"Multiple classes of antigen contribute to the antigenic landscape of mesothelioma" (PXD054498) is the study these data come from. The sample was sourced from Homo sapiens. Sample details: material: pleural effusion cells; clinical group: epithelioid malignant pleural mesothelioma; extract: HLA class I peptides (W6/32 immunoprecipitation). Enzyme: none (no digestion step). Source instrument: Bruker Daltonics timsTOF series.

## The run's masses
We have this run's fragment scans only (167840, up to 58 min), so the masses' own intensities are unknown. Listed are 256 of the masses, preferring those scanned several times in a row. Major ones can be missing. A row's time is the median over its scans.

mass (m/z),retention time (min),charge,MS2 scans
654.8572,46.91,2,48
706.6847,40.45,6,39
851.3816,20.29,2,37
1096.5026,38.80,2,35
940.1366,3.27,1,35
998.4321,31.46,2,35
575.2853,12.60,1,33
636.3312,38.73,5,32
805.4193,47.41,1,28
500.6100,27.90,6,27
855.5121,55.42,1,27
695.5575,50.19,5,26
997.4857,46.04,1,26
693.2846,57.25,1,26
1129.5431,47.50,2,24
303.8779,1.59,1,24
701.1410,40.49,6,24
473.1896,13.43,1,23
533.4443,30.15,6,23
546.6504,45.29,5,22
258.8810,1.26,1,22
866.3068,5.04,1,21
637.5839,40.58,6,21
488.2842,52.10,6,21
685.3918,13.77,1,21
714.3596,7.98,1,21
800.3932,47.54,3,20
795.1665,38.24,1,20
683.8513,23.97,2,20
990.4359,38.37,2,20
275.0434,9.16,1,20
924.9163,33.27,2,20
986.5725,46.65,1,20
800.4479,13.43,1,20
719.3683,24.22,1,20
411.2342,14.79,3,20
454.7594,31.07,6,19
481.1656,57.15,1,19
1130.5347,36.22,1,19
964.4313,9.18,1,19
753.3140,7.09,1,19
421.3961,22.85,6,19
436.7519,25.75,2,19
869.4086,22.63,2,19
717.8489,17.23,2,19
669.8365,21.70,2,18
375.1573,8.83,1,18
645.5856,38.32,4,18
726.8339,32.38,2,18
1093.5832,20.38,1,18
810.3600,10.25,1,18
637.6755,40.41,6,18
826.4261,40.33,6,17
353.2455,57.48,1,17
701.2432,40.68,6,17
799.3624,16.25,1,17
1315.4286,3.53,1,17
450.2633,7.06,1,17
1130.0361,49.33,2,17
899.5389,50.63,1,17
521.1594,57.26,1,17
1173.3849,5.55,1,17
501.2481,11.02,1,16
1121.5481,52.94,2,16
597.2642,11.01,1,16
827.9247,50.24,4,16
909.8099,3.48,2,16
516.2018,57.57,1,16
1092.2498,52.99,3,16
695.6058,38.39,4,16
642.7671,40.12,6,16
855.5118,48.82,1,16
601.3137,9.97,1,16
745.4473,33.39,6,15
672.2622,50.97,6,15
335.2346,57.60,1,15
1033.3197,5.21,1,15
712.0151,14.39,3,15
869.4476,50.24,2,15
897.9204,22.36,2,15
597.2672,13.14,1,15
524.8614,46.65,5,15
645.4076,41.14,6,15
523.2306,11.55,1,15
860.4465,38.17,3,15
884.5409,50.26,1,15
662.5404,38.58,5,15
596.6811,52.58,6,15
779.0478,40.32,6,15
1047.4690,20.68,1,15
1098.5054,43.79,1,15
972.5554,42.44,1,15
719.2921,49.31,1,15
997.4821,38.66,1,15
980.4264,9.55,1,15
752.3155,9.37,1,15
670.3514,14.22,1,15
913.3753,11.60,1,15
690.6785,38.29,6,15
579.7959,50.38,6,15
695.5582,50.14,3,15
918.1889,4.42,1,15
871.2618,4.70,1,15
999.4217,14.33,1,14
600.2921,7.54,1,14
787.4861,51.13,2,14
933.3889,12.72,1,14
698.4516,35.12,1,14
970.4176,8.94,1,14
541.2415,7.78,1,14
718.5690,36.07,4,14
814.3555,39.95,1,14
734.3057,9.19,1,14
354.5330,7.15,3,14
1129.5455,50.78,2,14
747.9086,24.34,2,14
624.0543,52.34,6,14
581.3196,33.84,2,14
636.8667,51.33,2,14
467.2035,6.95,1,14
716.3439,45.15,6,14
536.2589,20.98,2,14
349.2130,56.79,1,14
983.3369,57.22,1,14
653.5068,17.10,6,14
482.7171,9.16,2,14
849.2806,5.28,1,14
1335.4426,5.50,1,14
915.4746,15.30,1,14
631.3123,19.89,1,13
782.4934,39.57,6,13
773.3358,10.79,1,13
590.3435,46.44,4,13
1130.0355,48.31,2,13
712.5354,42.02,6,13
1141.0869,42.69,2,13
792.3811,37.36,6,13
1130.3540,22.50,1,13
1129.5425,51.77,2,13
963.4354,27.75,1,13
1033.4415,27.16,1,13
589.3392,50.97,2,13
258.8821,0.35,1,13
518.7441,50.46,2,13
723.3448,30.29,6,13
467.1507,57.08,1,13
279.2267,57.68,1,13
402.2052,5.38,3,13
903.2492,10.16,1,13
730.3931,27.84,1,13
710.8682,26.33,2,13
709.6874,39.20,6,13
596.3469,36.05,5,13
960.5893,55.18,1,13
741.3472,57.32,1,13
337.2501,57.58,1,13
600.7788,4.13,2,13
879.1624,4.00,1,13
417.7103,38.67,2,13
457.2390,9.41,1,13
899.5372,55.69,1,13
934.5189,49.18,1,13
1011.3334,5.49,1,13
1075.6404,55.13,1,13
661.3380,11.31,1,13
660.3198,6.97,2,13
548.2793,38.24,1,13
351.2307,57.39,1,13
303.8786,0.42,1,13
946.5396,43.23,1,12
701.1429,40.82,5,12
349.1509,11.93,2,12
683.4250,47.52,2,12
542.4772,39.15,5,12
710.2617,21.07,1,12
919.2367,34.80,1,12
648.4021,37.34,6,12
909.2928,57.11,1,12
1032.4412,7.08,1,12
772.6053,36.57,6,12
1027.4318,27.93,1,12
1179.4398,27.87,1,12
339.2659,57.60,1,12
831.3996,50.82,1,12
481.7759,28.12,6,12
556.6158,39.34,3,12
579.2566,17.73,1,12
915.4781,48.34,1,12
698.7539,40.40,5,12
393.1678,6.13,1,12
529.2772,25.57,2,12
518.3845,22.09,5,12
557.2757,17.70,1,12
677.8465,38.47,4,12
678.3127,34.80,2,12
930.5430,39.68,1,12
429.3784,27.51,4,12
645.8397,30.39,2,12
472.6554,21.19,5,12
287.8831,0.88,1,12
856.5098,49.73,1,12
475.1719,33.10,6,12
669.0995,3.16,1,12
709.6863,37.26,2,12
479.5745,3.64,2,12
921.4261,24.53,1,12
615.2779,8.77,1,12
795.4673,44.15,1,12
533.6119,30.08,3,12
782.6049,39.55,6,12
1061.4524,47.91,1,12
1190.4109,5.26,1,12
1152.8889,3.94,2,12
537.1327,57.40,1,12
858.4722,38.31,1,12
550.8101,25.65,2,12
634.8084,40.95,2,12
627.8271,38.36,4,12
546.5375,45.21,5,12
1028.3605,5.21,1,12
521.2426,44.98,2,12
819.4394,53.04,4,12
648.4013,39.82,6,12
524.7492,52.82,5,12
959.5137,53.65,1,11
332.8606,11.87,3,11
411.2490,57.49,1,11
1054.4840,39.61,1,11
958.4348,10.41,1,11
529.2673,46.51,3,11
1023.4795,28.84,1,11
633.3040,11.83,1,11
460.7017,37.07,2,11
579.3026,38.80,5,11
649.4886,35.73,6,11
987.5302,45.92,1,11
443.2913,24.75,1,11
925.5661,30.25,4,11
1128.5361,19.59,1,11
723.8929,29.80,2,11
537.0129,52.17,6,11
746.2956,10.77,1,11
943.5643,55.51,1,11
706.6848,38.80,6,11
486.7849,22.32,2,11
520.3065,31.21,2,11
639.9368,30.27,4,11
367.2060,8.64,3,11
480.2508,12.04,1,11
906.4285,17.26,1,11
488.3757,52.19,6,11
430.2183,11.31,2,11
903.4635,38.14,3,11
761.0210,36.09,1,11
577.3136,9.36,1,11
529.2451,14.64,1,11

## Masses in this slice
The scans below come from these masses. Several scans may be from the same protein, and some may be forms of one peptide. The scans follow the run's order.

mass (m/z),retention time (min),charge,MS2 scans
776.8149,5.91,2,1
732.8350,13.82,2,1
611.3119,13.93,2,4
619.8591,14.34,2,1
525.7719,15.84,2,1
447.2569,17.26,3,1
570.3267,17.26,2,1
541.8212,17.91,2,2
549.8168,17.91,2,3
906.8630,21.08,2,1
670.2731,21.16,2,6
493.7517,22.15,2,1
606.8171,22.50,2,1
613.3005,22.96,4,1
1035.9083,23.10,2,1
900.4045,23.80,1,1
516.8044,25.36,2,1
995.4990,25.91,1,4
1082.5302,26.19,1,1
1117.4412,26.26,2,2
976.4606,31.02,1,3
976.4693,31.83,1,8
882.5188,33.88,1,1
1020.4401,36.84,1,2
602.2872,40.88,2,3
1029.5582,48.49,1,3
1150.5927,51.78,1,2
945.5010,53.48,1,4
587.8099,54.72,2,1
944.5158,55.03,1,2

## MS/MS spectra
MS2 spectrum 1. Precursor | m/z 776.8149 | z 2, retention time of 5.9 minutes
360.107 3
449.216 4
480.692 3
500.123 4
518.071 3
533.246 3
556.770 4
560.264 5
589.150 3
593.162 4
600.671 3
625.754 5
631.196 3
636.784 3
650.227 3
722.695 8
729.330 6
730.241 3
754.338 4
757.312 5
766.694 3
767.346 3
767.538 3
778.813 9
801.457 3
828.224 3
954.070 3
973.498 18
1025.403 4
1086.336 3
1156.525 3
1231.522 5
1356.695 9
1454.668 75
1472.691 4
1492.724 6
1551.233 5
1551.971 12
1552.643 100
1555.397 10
Candidate: no reliable match

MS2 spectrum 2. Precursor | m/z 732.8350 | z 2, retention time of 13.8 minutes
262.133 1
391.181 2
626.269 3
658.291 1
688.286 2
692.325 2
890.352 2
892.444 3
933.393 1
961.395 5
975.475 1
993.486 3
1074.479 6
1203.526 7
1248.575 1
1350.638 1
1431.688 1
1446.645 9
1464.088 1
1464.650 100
Candidate: SEAREDMAALEKD
Estimated probability: 0.99
Peak labels:
ion	m/z
y2	262.133
y3	391.181
b6	688.286
b8	890.352
a9	933.393
b9	961.395
b10	1074.479
b11	1203.526
y11	1248.575
precursor	1464.650

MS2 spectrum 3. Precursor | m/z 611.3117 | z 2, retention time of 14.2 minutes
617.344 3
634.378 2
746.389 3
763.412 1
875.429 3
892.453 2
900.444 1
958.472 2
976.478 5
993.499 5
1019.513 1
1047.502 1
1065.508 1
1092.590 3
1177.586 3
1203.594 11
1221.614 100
Candidate: EVTEEGVRFR
Estimated probability: 0.99
Peak labels:
ion	m/z
y5-NH3	617.344
y5	634.378
y6-NH3	746.389
y6	763.412
y7-NH3	875.429
y7	892.453
b8	900.444
y8-NH3	976.478
y8	993.499
a9	1019.513
b9	1047.502
y9	1092.590
precursor	1221.614

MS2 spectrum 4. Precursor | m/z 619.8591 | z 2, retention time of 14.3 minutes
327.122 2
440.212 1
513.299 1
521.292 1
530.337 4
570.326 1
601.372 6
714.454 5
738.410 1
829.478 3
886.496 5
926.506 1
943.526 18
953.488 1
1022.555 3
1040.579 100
Candidate: VVPGGDLAKVQR
Estimated probability: 0.99
Peak labels:
ion	m/z
int PGGD	327.122
int PGGDL	440.212
y4	530.337
y11^2	570.326
y5	601.372
y6	714.454
y7	829.478
y8	886.496
y9-NH3	926.506
y9	943.526
y10-H2O	1022.555
y10	1040.579

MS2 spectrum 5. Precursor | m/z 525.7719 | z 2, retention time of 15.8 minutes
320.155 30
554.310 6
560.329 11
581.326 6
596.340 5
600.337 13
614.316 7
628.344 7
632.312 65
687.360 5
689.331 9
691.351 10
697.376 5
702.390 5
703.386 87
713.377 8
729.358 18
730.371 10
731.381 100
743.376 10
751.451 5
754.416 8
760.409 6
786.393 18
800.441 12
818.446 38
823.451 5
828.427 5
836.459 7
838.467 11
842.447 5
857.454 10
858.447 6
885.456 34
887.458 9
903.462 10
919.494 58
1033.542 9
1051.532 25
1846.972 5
Candidate: MTKRDVPGF
Estimated probability: 0.99
Peak labels:
ion	m/z
y3	320.155
b5	632.312
a6	703.386
b6-H2O	713.377
b6	731.381
y7-H2O	800.441
y7	818.446
b7	828.427
a8	857.454
a8 isotope	858.447
b8	885.456
y8	919.494

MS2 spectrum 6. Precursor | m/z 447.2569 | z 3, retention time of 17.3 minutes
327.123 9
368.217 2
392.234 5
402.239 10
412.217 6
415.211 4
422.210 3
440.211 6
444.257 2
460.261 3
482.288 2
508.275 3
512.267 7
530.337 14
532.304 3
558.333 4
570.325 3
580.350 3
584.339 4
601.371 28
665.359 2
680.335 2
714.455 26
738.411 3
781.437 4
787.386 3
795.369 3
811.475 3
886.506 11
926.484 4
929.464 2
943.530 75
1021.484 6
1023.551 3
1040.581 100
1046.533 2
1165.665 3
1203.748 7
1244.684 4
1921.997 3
Relative to scan 4, this peptide measures about 101.05 Da heavier. Shared peaks include that scan's y4, y5, y6, y8, y9, y10 and y11^2.
Candidate: TVVPGGDLAKVQR
Estimated probability: 0.99
Peak labels:
ion	m/z
int PGGD	327.123
y3	402.239
int PGGDL	440.211
y10-NH3^2	512.267
y4	530.337
y11^2	570.325
y5-NH3	584.339
y5	601.371
y6	714.455
y7-H2O	811.475
y8	886.506
y9-NH3	926.484
y9	943.530
y10-NH3	1023.551
y10	1040.581
b12	1165.665

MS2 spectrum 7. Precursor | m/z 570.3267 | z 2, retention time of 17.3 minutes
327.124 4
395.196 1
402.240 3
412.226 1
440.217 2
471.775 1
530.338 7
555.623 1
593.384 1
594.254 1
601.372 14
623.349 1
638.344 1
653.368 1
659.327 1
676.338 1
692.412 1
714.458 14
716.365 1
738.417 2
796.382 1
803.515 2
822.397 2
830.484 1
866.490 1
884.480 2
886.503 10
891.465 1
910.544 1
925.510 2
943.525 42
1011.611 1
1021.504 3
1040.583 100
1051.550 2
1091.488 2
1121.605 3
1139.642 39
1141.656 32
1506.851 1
Relative to scan 4, this peptide measures about 99.06 Da lighter. Recurring here: that scan's y4, y5, y6, y8, y9 and y10.
Candidate: VPGGDLAKVQR
Estimated probability: 0.99
Peak labels:
ion	m/z
int PGGD	327.124
y3	402.240
int PGGDL	440.217
y4	530.338
y5	601.372
y6	714.458
b8	738.417
y8	886.503
y9-H2O	925.510
y9	943.525
y10	1040.583
precursor	1139.642

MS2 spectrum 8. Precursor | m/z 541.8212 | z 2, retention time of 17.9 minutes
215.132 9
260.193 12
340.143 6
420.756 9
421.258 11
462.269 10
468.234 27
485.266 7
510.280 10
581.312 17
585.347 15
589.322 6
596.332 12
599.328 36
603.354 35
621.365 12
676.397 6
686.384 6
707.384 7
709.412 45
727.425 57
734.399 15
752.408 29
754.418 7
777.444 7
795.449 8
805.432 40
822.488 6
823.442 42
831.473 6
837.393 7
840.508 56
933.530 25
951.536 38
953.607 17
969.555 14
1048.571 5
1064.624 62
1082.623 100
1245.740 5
Candidate: EIIKHMAKL
Estimated probability: 0.99
Peak labels:
ion	m/z
a2	215.132
y2	260.193
int HMA	340.143
y7^2	420.756
y4	462.269
int KHMA	468.234
int IKHM	510.280
y5	599.328
b5-H2O	603.354
b5	621.365
y6	727.425
b6-H2O	734.399
b6	752.408
a7	795.449
b7-H2O	805.432
b7	823.442
y7	840.508
b8-H2O	933.530
b8	951.536
precursor	1082.623

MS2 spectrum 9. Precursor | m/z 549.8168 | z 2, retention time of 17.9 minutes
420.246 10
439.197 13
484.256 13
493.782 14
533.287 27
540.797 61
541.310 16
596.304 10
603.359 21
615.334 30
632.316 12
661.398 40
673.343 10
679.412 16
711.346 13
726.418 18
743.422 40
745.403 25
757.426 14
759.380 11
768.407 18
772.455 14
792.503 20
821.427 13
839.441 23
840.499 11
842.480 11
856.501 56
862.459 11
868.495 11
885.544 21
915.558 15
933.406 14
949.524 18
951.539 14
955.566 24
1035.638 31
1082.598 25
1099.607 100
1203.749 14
Against scan 8, this peptide measures about 15.99 Da heavier. Shifted by that mass: that scan's b6 to 768.407, b7 to 839.441, y5 to 615.334, y6 to 743.422, y7 to 856.501.
Candidate: EIIKHM[+15.9949]AKL
Estimated probability: 0.98
Peak labels:
ion	m/z
y7-NH3^2	420.246
precursor-NH3^2	541.310
b5-H2O	603.359
y5	615.334
y6	743.422
b6	768.407
y7-CH4SO	792.503
b7-H2O	821.427
b7	839.441
y7	856.501
b8-H2O	949.524

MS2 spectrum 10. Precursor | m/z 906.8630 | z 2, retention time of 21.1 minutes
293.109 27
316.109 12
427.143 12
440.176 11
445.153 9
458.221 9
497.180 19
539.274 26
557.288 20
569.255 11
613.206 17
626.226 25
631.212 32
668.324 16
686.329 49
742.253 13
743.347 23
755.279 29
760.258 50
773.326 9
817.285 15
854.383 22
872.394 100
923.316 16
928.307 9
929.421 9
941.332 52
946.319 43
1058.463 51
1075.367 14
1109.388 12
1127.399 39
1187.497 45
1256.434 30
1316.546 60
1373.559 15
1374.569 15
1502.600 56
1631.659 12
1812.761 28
Candidate: VGVDSVEGEGEEEGEEY
Estimated probability: 0.99
Peak labels:
ion	m/z
y2-H2O	293.109
int EGE	316.109
int EGEE	445.153
b5	458.221
y4	497.180
b6-H2O	539.274
b6	557.288
y5	626.226
b7-H2O	668.324
b7	686.329
b8	743.347
y6	755.279
b9-H2O	854.383
b9	872.394
y8-H2O	923.316
b10	929.421
y8	941.332
b11	1058.463
y10-H2O	1109.388
y10	1127.399
b12	1187.497
y11	1256.434
b13	1316.546
b14	1373.559
b14 isotope	1374.569
b15	1502.600
b16	1631.659

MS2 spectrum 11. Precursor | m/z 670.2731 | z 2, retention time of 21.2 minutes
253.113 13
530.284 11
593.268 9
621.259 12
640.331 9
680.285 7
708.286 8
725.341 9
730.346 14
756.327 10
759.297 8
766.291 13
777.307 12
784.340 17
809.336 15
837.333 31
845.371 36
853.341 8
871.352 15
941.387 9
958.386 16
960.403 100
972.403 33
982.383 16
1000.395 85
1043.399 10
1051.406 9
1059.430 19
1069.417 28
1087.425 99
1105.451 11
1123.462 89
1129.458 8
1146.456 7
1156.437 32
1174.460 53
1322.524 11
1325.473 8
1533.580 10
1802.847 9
Candidate: DTYDDRAYSSF
Estimated probability: 0.99
Peak labels:
ion	m/z
y2	253.113
y6	730.346
b6	766.291
a7	809.336
b7	837.333
y7	845.371
y8	960.403
a8	972.403
b8-H2O	982.383
b8	1000.395
a9	1059.430
b9-H2O	1069.417
b9	1087.425
y9-H2O	1105.451
y9	1123.462
a10	1146.456
b10-H2O	1156.437
b10	1174.460

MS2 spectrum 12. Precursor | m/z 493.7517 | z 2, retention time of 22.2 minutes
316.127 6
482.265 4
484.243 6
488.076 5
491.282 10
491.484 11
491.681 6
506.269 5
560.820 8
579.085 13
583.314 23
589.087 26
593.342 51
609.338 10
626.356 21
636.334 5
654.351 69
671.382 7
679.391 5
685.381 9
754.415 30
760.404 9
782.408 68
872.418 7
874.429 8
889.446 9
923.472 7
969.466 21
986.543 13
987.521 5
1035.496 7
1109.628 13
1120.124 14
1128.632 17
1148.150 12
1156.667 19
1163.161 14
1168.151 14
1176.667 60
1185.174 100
Candidate: PERTVAQW
Estimated probability: 0.99
Peak labels:
ion	m/z
y2-NH3	316.127
b4	484.243
b5	583.314
a6	626.356
b6-H2O	636.334
b6	654.351
a7	754.415
y6	760.404
b7	782.408
y7-NH3	872.418
y7	889.446

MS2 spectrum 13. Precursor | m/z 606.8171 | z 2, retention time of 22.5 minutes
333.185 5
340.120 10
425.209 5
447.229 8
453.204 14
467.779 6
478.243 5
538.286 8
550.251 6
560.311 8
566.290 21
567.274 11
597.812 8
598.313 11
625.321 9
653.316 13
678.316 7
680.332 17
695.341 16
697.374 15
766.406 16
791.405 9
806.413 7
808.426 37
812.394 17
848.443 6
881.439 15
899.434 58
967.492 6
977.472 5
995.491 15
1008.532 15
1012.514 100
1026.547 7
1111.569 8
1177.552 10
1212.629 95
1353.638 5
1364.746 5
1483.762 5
Candidate: TVISDHINKW
Estimated probability: 0.99
Peak labels:
ion	m/z
y2	333.185
int SDH	340.120
y3	447.229
int ISDH	453.204
y4	560.311
precursor-H2O^2	597.812
precursor-NH3^2	598.313
a6	625.321
b6	653.316
y5-NH3	680.332
y5	697.374
b7	766.406
y6	812.394
y7-H2O	881.439
y7	899.434
y8-NH3	995.491
b9	1008.532
y8	1012.514
y9	1111.569
precursor	1212.629

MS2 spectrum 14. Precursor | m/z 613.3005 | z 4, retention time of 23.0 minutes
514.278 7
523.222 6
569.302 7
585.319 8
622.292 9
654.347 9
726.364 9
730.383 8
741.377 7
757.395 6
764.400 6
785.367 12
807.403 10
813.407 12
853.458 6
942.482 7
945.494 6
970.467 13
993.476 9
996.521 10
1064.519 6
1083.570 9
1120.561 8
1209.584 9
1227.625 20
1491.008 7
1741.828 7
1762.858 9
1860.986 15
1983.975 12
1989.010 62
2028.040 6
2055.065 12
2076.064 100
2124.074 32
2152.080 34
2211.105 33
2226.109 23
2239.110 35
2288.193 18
Candidate: unidentified

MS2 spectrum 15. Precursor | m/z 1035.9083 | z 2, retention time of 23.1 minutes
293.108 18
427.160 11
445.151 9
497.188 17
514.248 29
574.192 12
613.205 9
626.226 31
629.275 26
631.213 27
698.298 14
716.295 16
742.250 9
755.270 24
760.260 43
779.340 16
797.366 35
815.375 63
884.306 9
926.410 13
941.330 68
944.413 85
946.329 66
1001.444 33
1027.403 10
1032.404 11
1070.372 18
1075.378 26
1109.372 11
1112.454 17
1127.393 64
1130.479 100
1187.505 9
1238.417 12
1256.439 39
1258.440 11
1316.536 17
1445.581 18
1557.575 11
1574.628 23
Compared with scan 10, the neutral mass is about 258.09 Da heavier. The peaks in common include scan 10's y4, y5, y6, y8, y10 and y11. Shifted by that mass: scan 10's b6 to 815.375 (b8 here), b7 to 944.413 (b9 here), b8 to 1001.444 (b10 here), b9 to 1130.479 (b11 here), b10 to 1187.505 (b12 here).
Candidate: EEVGVDSVEGEGEEEGEEY
Estimated probability: 0.99
Peak labels:
ion	m/z
y2-H2O	293.108
int EGEE	445.151
y4	497.188
b5	514.248
y5	626.226
b6	629.275
b7-H2O	698.298
y6	755.270
b8-H2O	797.366
b8	815.375
y7	884.306
b9-H2O	926.410
y8	941.330
b9	944.413
b10	1001.444
precursor-NH3^2	1027.403
y9	1070.372
y10-H2O	1109.372
b11-H2O	1112.454
y10	1127.393
b11	1130.479
b12	1187.505
y11-H2O	1238.417
y11	1256.439
b13	1316.536
b14	1445.581
y14	1557.575
b15	1574.628

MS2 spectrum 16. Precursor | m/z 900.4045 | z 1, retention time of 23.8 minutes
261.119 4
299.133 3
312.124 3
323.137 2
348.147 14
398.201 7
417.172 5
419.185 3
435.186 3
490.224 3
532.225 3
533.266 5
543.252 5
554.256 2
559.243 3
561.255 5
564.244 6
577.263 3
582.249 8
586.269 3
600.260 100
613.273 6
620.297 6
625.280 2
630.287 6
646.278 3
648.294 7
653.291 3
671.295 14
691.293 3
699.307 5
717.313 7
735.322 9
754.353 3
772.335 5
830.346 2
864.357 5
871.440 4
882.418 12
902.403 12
Candidate: TGAAPYSSF
Estimated probability: 0.99
Peak labels:
ion	m/z
int PY	261.119
int PYS	348.147
b5	398.201
int APYS	419.185
int PYSS	435.186
a6	533.266
b6-H2O	543.252
b6	561.255
y5-H2O	582.249
y5	600.260
a7	620.297
b7-H2O	630.287
b7	648.294
y6-H2O	653.291
y6	671.295
b8-H2O	717.313
b8	735.322

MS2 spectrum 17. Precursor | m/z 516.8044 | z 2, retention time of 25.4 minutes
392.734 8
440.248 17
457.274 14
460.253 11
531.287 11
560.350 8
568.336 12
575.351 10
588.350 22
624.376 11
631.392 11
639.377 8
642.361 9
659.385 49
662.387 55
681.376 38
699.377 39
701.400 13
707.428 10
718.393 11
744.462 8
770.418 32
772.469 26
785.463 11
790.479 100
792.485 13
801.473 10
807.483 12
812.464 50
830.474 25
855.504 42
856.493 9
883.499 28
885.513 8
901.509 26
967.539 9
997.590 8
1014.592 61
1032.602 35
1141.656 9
Candidate: EIKSKMLAL
Estimated probability: 0.98
Peak labels:
ion	m/z
b4-H2O	440.248
int SKML	460.253
b5-H2O	568.336
y5	575.351
y6	662.387
b6-H2O	699.377
y7-H2O	772.469
y7	790.479
b7-H2O	812.464
b7	830.474
b8-H2O	883.499
b8	901.509
precursor	1032.602

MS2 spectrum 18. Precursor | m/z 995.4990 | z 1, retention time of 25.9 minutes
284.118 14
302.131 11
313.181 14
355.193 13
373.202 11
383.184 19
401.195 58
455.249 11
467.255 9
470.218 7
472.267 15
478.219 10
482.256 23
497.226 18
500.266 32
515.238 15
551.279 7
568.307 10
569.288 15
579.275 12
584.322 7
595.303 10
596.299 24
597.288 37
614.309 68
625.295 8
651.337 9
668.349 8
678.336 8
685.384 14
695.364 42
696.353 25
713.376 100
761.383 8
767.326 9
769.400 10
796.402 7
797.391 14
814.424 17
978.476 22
Candidate: ETAVVNVTY
Estimated probability: 0.99
Peak labels:
ion	m/z
b3	302.131
int VVN	313.181
a4	373.202
b4	401.195
a5	472.267
y4-H2O	478.219
b5-H2O	482.256
b5	500.266
y5	595.303
b6-H2O	596.299
b6-NH3	597.288
b6	614.309
a7	685.384
b7-H2O	695.364
b7-NH3	696.353
b7	713.376
b8-NH3	797.391
b8	814.424
precursor-NH3	978.476

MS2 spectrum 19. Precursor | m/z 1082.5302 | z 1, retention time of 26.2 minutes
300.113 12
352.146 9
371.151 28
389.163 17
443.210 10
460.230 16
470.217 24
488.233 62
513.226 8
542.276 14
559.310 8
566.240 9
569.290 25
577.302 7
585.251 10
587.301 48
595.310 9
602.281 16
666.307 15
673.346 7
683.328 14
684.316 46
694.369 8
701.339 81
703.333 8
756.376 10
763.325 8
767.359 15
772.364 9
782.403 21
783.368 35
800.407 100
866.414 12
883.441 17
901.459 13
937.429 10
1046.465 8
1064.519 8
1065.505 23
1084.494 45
Against scan 18, the neutral mass is about 87.03 Da heavier. The peaks in common include scan 18's y5. Shifted by that mass: scan 18's b3 to 389.163 (b4 here), b4 to 488.233 (b5 here), b5 to 587.301 (b6 here), b6 to 701.339 (b7 here), b7 to 800.407 (b8 here).
Candidate: SETAVVNVTY
Estimated probability: 0.99
Peak labels:
ion	m/z
b4	389.163
a5	460.230
b5-H2O	470.217
b5	488.233
a6	559.310
b6-H2O	569.290
y5-H2O	577.302
b6	587.301
y5	595.310
a7	673.346
b7-H2O	683.328
b7-NH3	684.316
y6	694.369
b7	701.339
b8-H2O	782.403
b8-NH3	783.368
b8	800.407
b9-H2O	883.441
b9	901.459
precursor-H2O	1064.519
precursor-NH3	1065.505

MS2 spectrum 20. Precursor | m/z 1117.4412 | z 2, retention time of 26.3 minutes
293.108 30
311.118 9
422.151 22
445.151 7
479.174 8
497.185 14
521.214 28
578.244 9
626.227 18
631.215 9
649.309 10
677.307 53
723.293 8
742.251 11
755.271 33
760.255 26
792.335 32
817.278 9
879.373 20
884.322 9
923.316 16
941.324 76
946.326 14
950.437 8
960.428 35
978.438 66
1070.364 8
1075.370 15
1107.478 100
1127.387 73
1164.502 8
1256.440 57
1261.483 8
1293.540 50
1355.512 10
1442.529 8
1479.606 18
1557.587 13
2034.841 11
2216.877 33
Relative to scan 15, this peptide measures about 163.07 Da heavier. Recurring here: scan 15's y5, y6, y7, y8, y9, y10, y11 and y14. Moved by the same mass: scan 15's b5 to 677.307 (b6 here), b6 to 792.335 (b7 here), b8 to 978.438 (b9 here), b9 to 1107.478 (b10 here), b10 to 1164.502 (b11 here).
Candidate: YEEVGVDSVEGEGEEEGEEY
Estimated probability: 0.99
Peak labels:
ion	m/z
b2	293.108
y2	311.118
b3	422.151
int EGEE	445.151
y4-H2O	479.174
y4	497.185
b4	521.214
b5	578.244
y5	626.227
a6	649.309
b6	677.307
y6	755.271
b7	792.335
b8	879.373
y7	884.322
y8-H2O	923.316
y8	941.324
a9	950.437
b9-H2O	960.428
b9	978.438
y9	1070.364
b10	1107.478
y10	1127.387
b11	1164.502
y11	1256.440
b12	1293.540
y12	1355.512
y13	1442.529
b14	1479.606
y14	1557.587
b19-H2O	2034.841

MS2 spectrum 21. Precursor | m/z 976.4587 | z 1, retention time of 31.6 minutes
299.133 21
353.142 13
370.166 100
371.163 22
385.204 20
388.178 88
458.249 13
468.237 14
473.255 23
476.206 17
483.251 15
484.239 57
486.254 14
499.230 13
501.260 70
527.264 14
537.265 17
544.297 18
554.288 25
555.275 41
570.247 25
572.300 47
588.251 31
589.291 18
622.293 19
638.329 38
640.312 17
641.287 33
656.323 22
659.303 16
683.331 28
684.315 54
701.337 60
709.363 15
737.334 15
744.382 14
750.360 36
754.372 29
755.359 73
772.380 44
Candidate: NTTAIAEAW
Estimated probability: 0.99
Peak labels:
ion	m/z
b4-H2O	370.166
b4-H2O isotope	371.163
int AIAE	385.204
b4	388.178
y4	476.206
b5-H2O	483.251
b5-NH3	484.239
b5	501.260
a6	544.297
b6-H2O	554.288
b6-NH3	555.275
b6	572.300
y5	589.291
b7-H2O	683.331
b7-NH3	684.315
b7	701.337
a8	744.382
b8-H2O	754.372
b8	772.380

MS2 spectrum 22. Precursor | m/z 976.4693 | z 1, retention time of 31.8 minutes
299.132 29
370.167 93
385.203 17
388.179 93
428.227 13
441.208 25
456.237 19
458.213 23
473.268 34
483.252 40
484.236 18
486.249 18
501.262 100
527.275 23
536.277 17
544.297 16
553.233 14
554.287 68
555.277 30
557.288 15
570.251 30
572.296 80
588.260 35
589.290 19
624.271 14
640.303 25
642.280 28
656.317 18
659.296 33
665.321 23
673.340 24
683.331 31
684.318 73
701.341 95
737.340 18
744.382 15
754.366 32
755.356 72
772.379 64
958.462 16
The same precursor as scan 21 and at about the same time. Shared peaks include scan 21's b4, b5, b6, b7, b8 and y5.
Candidate: NTTAIAEAW
Estimated probability: 0.99
Peak labels:
ion	m/z
b4-H2O	370.167
int AIAE	385.203
b4	388.179
a5	473.268
b5-H2O	483.252
b5-NH3	484.236
b5	501.262
a6	544.297
b6-H2O	554.287
b6-NH3	555.277
b6	572.296
y5	589.290
a7	673.340
b7-H2O	683.331
b7-NH3	684.318
b7	701.341
a8	744.382
b8-H2O	754.366
b8-NH3	755.356
b8	772.379
precursor-H2O	958.462

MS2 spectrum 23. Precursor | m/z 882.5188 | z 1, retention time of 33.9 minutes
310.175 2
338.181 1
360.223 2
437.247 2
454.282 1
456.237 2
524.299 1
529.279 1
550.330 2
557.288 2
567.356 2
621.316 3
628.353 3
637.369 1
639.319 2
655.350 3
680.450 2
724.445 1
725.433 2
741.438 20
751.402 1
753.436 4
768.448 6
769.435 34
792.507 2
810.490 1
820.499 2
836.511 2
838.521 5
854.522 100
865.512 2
Candidate: LHGALKML
Estimated probability: 0.70
Competing matches: IPEAILNL [0.10]; none of these [0.20]
Peak labels (first sequence):
ion	m/z
b7	751.402
y7	769.435
precursor-NH3	865.512

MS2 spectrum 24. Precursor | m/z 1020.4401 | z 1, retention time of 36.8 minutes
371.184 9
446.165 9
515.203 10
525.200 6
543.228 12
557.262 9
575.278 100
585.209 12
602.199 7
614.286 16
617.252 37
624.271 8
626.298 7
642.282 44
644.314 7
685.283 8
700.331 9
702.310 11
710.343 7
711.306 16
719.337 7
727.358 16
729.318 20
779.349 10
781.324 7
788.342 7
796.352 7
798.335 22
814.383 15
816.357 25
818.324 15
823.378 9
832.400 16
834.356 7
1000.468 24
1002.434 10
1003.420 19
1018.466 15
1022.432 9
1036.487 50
Candidate: WDGSPVSSW
Estimated probability: 0.99
Peak labels:
ion	m/z
b4	446.165
b5-H2O	525.200
b5	543.228
y5-H2O	557.262
y5	575.278
a6	614.286
b6-H2O	624.271
b6	642.282
y6-H2O	644.314
b7-H2O	711.306
y7	719.337
b7	729.318
b8-H2O	798.335
b8	816.357
y8	834.356
precursor-H2O	1002.434
precursor-NH3	1003.420

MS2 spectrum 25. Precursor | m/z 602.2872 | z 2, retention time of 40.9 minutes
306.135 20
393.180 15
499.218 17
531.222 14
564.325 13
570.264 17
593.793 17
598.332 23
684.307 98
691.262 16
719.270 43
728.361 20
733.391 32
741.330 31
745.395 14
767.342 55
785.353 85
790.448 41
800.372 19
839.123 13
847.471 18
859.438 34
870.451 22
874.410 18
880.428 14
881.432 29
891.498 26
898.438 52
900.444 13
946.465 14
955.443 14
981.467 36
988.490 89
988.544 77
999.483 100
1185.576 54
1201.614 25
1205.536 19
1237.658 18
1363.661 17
Candidate: HVFDANTLTW
Estimated probability: 0.98
Peak labels:
ion	m/z
b7^2	393.180
b5	570.264
b6	684.307
b7-H2O	767.342
b7	785.353
a8	870.451
b8-H2O	880.428
b8	898.438
b9-H2O	981.467
b9	999.483

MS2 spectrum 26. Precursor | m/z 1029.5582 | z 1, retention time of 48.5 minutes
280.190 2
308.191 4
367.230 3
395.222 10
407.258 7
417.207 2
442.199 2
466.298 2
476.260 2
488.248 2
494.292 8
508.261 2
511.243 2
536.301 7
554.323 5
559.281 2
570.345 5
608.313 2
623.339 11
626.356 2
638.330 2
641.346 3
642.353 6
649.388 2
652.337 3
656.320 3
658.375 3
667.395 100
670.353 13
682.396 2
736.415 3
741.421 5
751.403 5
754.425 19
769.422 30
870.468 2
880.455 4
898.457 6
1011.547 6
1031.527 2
Candidate: FQSPPIVEL
Estimated probability: 0.99
Peak labels:
ion	m/z
int PPI	308.191
int SPPI	395.222
int PPIV	407.258
b4-H2O	442.199
int PPIVE	536.301
y5	570.345
a6	642.353
y6-H2O	649.388
b6-H2O	652.337
y6	667.395
b6	670.353
y7-H2O	736.415
a7	741.421
b7-H2O	751.403
y7	754.425
b7	769.422
a8	870.468
b8-H2O	880.455
b8	898.457
precursor-H2O	1011.547

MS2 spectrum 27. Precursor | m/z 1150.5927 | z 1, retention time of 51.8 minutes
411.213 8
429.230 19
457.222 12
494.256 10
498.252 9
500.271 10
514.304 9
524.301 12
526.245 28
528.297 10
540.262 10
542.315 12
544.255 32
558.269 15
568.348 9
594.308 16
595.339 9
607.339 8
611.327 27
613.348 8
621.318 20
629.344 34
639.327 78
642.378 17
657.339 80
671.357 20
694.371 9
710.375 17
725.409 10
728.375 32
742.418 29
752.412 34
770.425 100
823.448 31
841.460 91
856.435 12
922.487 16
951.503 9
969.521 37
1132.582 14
Candidate: EVLDSLLAQY
Estimated probability: 0.99
Peak labels:
ion	m/z
a4	429.230
b4	457.222
y4	494.256
b5-H2O	526.245
b5	544.255
y5	607.339
a6	629.344
b6-H2O	639.327
b6	657.339
y6	694.371
a7	742.418
b7-H2O	752.412
b7	770.425
b8-H2O	823.448
b8	841.460
y8	922.487
b9-H2O	951.503
b9	969.521
precursor-H2O	1132.582

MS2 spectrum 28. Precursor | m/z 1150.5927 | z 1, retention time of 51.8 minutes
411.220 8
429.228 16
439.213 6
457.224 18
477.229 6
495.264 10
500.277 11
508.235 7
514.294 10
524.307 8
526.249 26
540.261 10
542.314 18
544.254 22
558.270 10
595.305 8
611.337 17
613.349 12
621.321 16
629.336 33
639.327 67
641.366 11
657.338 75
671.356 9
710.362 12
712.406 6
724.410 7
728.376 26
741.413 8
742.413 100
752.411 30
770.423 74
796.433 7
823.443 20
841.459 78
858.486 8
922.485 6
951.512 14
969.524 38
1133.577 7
The same precursor as scan 27 and at about the same time. The peaks in common include scan 27's b4, b5, b6, b7, b8, b9 and y8.
Candidate: EVLDSLLAQY
Estimated probability: 0.99
Peak labels:
ion	m/z
a4	429.228
b4	457.224
b5-H2O	526.249
b5	544.254
a6	629.336
b6-H2O	639.327
b6	657.338
b7-H2O	752.411
b7	770.423
b8-H2O	823.443
b8	841.459
y8	922.485
b9-H2O	951.512
b9	969.524
precursor-NH3	1133.577

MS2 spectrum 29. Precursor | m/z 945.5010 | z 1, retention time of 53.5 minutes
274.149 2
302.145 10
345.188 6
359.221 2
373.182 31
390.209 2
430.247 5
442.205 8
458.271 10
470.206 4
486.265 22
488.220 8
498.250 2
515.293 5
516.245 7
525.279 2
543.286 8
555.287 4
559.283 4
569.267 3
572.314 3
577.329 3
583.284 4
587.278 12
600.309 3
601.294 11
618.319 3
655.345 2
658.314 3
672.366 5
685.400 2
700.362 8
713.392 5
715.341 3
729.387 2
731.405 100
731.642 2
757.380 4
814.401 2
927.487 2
Candidate: DVPGFAIGGL
Estimated probability: 0.99
Peak labels:
ion	m/z
int PGF	302.145
y4	359.221
int PGFA	373.182
int PGFAI	486.265
b5	516.245
int PGFAIG	543.286
a6	559.283
b6-H2O	569.267
y6	577.329
b6	587.278
a7	672.366
b7	700.362
a8	729.387
y8	731.405
b8	757.380
b9	814.401
precursor-H2O	927.487

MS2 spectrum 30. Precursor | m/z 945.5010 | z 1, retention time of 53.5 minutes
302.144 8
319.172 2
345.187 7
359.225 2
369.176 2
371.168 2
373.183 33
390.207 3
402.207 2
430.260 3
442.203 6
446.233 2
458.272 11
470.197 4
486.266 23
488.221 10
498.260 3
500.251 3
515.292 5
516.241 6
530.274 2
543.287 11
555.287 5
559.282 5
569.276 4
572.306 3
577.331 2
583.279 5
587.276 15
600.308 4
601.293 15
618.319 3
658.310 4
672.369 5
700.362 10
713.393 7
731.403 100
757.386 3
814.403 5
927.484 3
The same precursor as scan 29 and at about the same time. Recurring here: that scan's b5, b6, b7, b8, b9, y4, y6 and y8.
Candidate: DVPGFAIGGL
Estimated probability: 0.99
Peak labels:
ion	m/z
int PGF	302.144
y4	359.225
b4	369.176
int PGFA	373.183
y5	430.260
int PGFAI	486.266
b5	516.241
int PGFAIG	543.287
a6	559.282
b6-H2O	569.276
y6	577.331
b6	587.276
a7	672.369
b7	700.362
y8	731.403
b8	757.386
b9	814.403
precursor-H2O	927.484

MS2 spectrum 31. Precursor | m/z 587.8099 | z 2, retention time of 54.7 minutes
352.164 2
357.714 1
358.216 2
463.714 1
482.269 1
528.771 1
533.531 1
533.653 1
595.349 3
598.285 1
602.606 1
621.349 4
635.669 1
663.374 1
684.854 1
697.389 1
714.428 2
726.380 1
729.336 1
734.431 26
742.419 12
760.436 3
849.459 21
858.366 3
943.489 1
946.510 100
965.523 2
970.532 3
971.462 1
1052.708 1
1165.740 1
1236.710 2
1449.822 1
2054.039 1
Candidate: DIPDIRLFW
Estimated probability: 0.98
Peak labels:
ion	m/z
y2	352.164
int PDIR	482.269
int PDIRL	595.349
y4	621.349
y5	734.431
int PDIRLF	742.419
y6	849.459
y7	946.510
b8	970.532

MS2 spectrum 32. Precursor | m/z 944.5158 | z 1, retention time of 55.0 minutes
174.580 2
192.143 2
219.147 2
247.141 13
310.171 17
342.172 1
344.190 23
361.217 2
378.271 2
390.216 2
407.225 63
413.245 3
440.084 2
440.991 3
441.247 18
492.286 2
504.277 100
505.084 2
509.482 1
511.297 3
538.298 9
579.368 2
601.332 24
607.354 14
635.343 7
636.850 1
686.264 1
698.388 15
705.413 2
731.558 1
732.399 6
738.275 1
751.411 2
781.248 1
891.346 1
Candidate: FVPPPPPPP
Estimated probability: 0.98
Peak labels:
ion	m/z
a2	219.147
b2	247.141
y3	310.171
b3	344.190
y4	407.225
a4	413.245
b4	441.247
y5	504.277
b5	538.298
y6	601.332
a6	607.354
b6	635.343
y7	698.388
b7	732.399

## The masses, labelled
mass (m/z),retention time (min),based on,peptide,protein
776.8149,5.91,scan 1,not assigned,-
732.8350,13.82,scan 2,SEAREDMAALEKD,TUBA1B (or a close relative)
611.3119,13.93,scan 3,EVTEEGVRFR,QTRT1
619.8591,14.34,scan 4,VVPGGDLAKVQR,TUBA1B (or a close relative)
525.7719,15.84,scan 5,MTKRDVPGF,QTRT1
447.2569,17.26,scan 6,TVVPGGDLAKVQR,TUBA1B (or a close relative)
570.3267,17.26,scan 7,VPGGDLAKVQR,TUBA1B (or a close relative)
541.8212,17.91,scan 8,EIIKHMAKL,AP3B1
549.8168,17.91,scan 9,EIIKHM[+15.9949]AKL,AP3B1
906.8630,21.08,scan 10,VGVDSVEGEGEEEGEEY,TUBA1B (or a close relative)
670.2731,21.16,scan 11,DTYDDRAYSSF,EIF4H
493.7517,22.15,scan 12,PERTVAQW,PEAK3
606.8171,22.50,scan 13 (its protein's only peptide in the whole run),TVISDHINKW,RNFT1 (rests on one peptide)
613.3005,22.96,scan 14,not assigned,-
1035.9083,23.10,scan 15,EEVGVDSVEGEGEEEGEEY,TUBA1B (or a close relative)
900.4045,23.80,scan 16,TGAAPYSSF,IGF2BP1
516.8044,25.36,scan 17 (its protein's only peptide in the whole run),EIKSKMLAL,KRIT1 (rests on one peptide)
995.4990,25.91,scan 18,ETAVVNVTY,IGF2BP1 (or a close relative)
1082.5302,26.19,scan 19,SETAVVNVTY,IGF2BP1 (or a close relative)
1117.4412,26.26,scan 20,YEEVGVDSVEGEGEEEGEEY,TUBA1B (or a close relative)
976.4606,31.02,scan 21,NTTAIAEAW,TUBA1B (or a close relative)
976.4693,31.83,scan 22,NTTAIAEAW,TUBA1B (or a close relative)
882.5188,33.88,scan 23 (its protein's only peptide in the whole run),LHGALKML (uncertain),"BBS10, if the peptide is right (rests on one peptide)"
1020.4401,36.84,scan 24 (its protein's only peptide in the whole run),WDGSPVSSW,OAS1 (rests on one peptide)
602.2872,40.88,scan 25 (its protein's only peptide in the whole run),HVFDANTLTW,RABEPK (rests on one peptide)
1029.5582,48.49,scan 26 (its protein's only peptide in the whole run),FQSPPIVEL,ELMO2 (rests on one peptide)
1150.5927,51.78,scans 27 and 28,EVLDSLLAQY,IGF2BP1
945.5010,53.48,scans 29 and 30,DVPGFAIGGL,QTRT1
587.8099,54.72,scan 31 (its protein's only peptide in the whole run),DIPDIRLFW,FARS2 (rests on one peptide)
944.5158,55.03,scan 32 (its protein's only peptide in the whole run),FVPPPPPPP,SMR3B (rests on one peptide)

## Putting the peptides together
- Scans 2, 4, 6, 7, 10, 15, 20, 21 and 22: 8 peptides of Tubulin alpha-1B chain (TUBA1B, P68363). These scans cover residues 361-373, 380-388 and 419-451 of its 451 residues. Each could also come from a close relative.
- Scans 3, 5, 29 and 30: 3 peptides of Queuine tRNA-ribosyltransferase catalytic subunit 1 (QTRT1, Q9BXR0). These scans cover residues 119-128 and 217-230 of its 403 residues.
- Scans 16, 18, 19, 27 and 28: 4 peptides of Insulin-like growth factor 2 mRNA-binding protein 1 (IGF2BP1, Q9NZI8). These scans cover residues 95-104, 117-126 and 391-399 of its 577 residues. 2 of the peptides could also come from a close relative.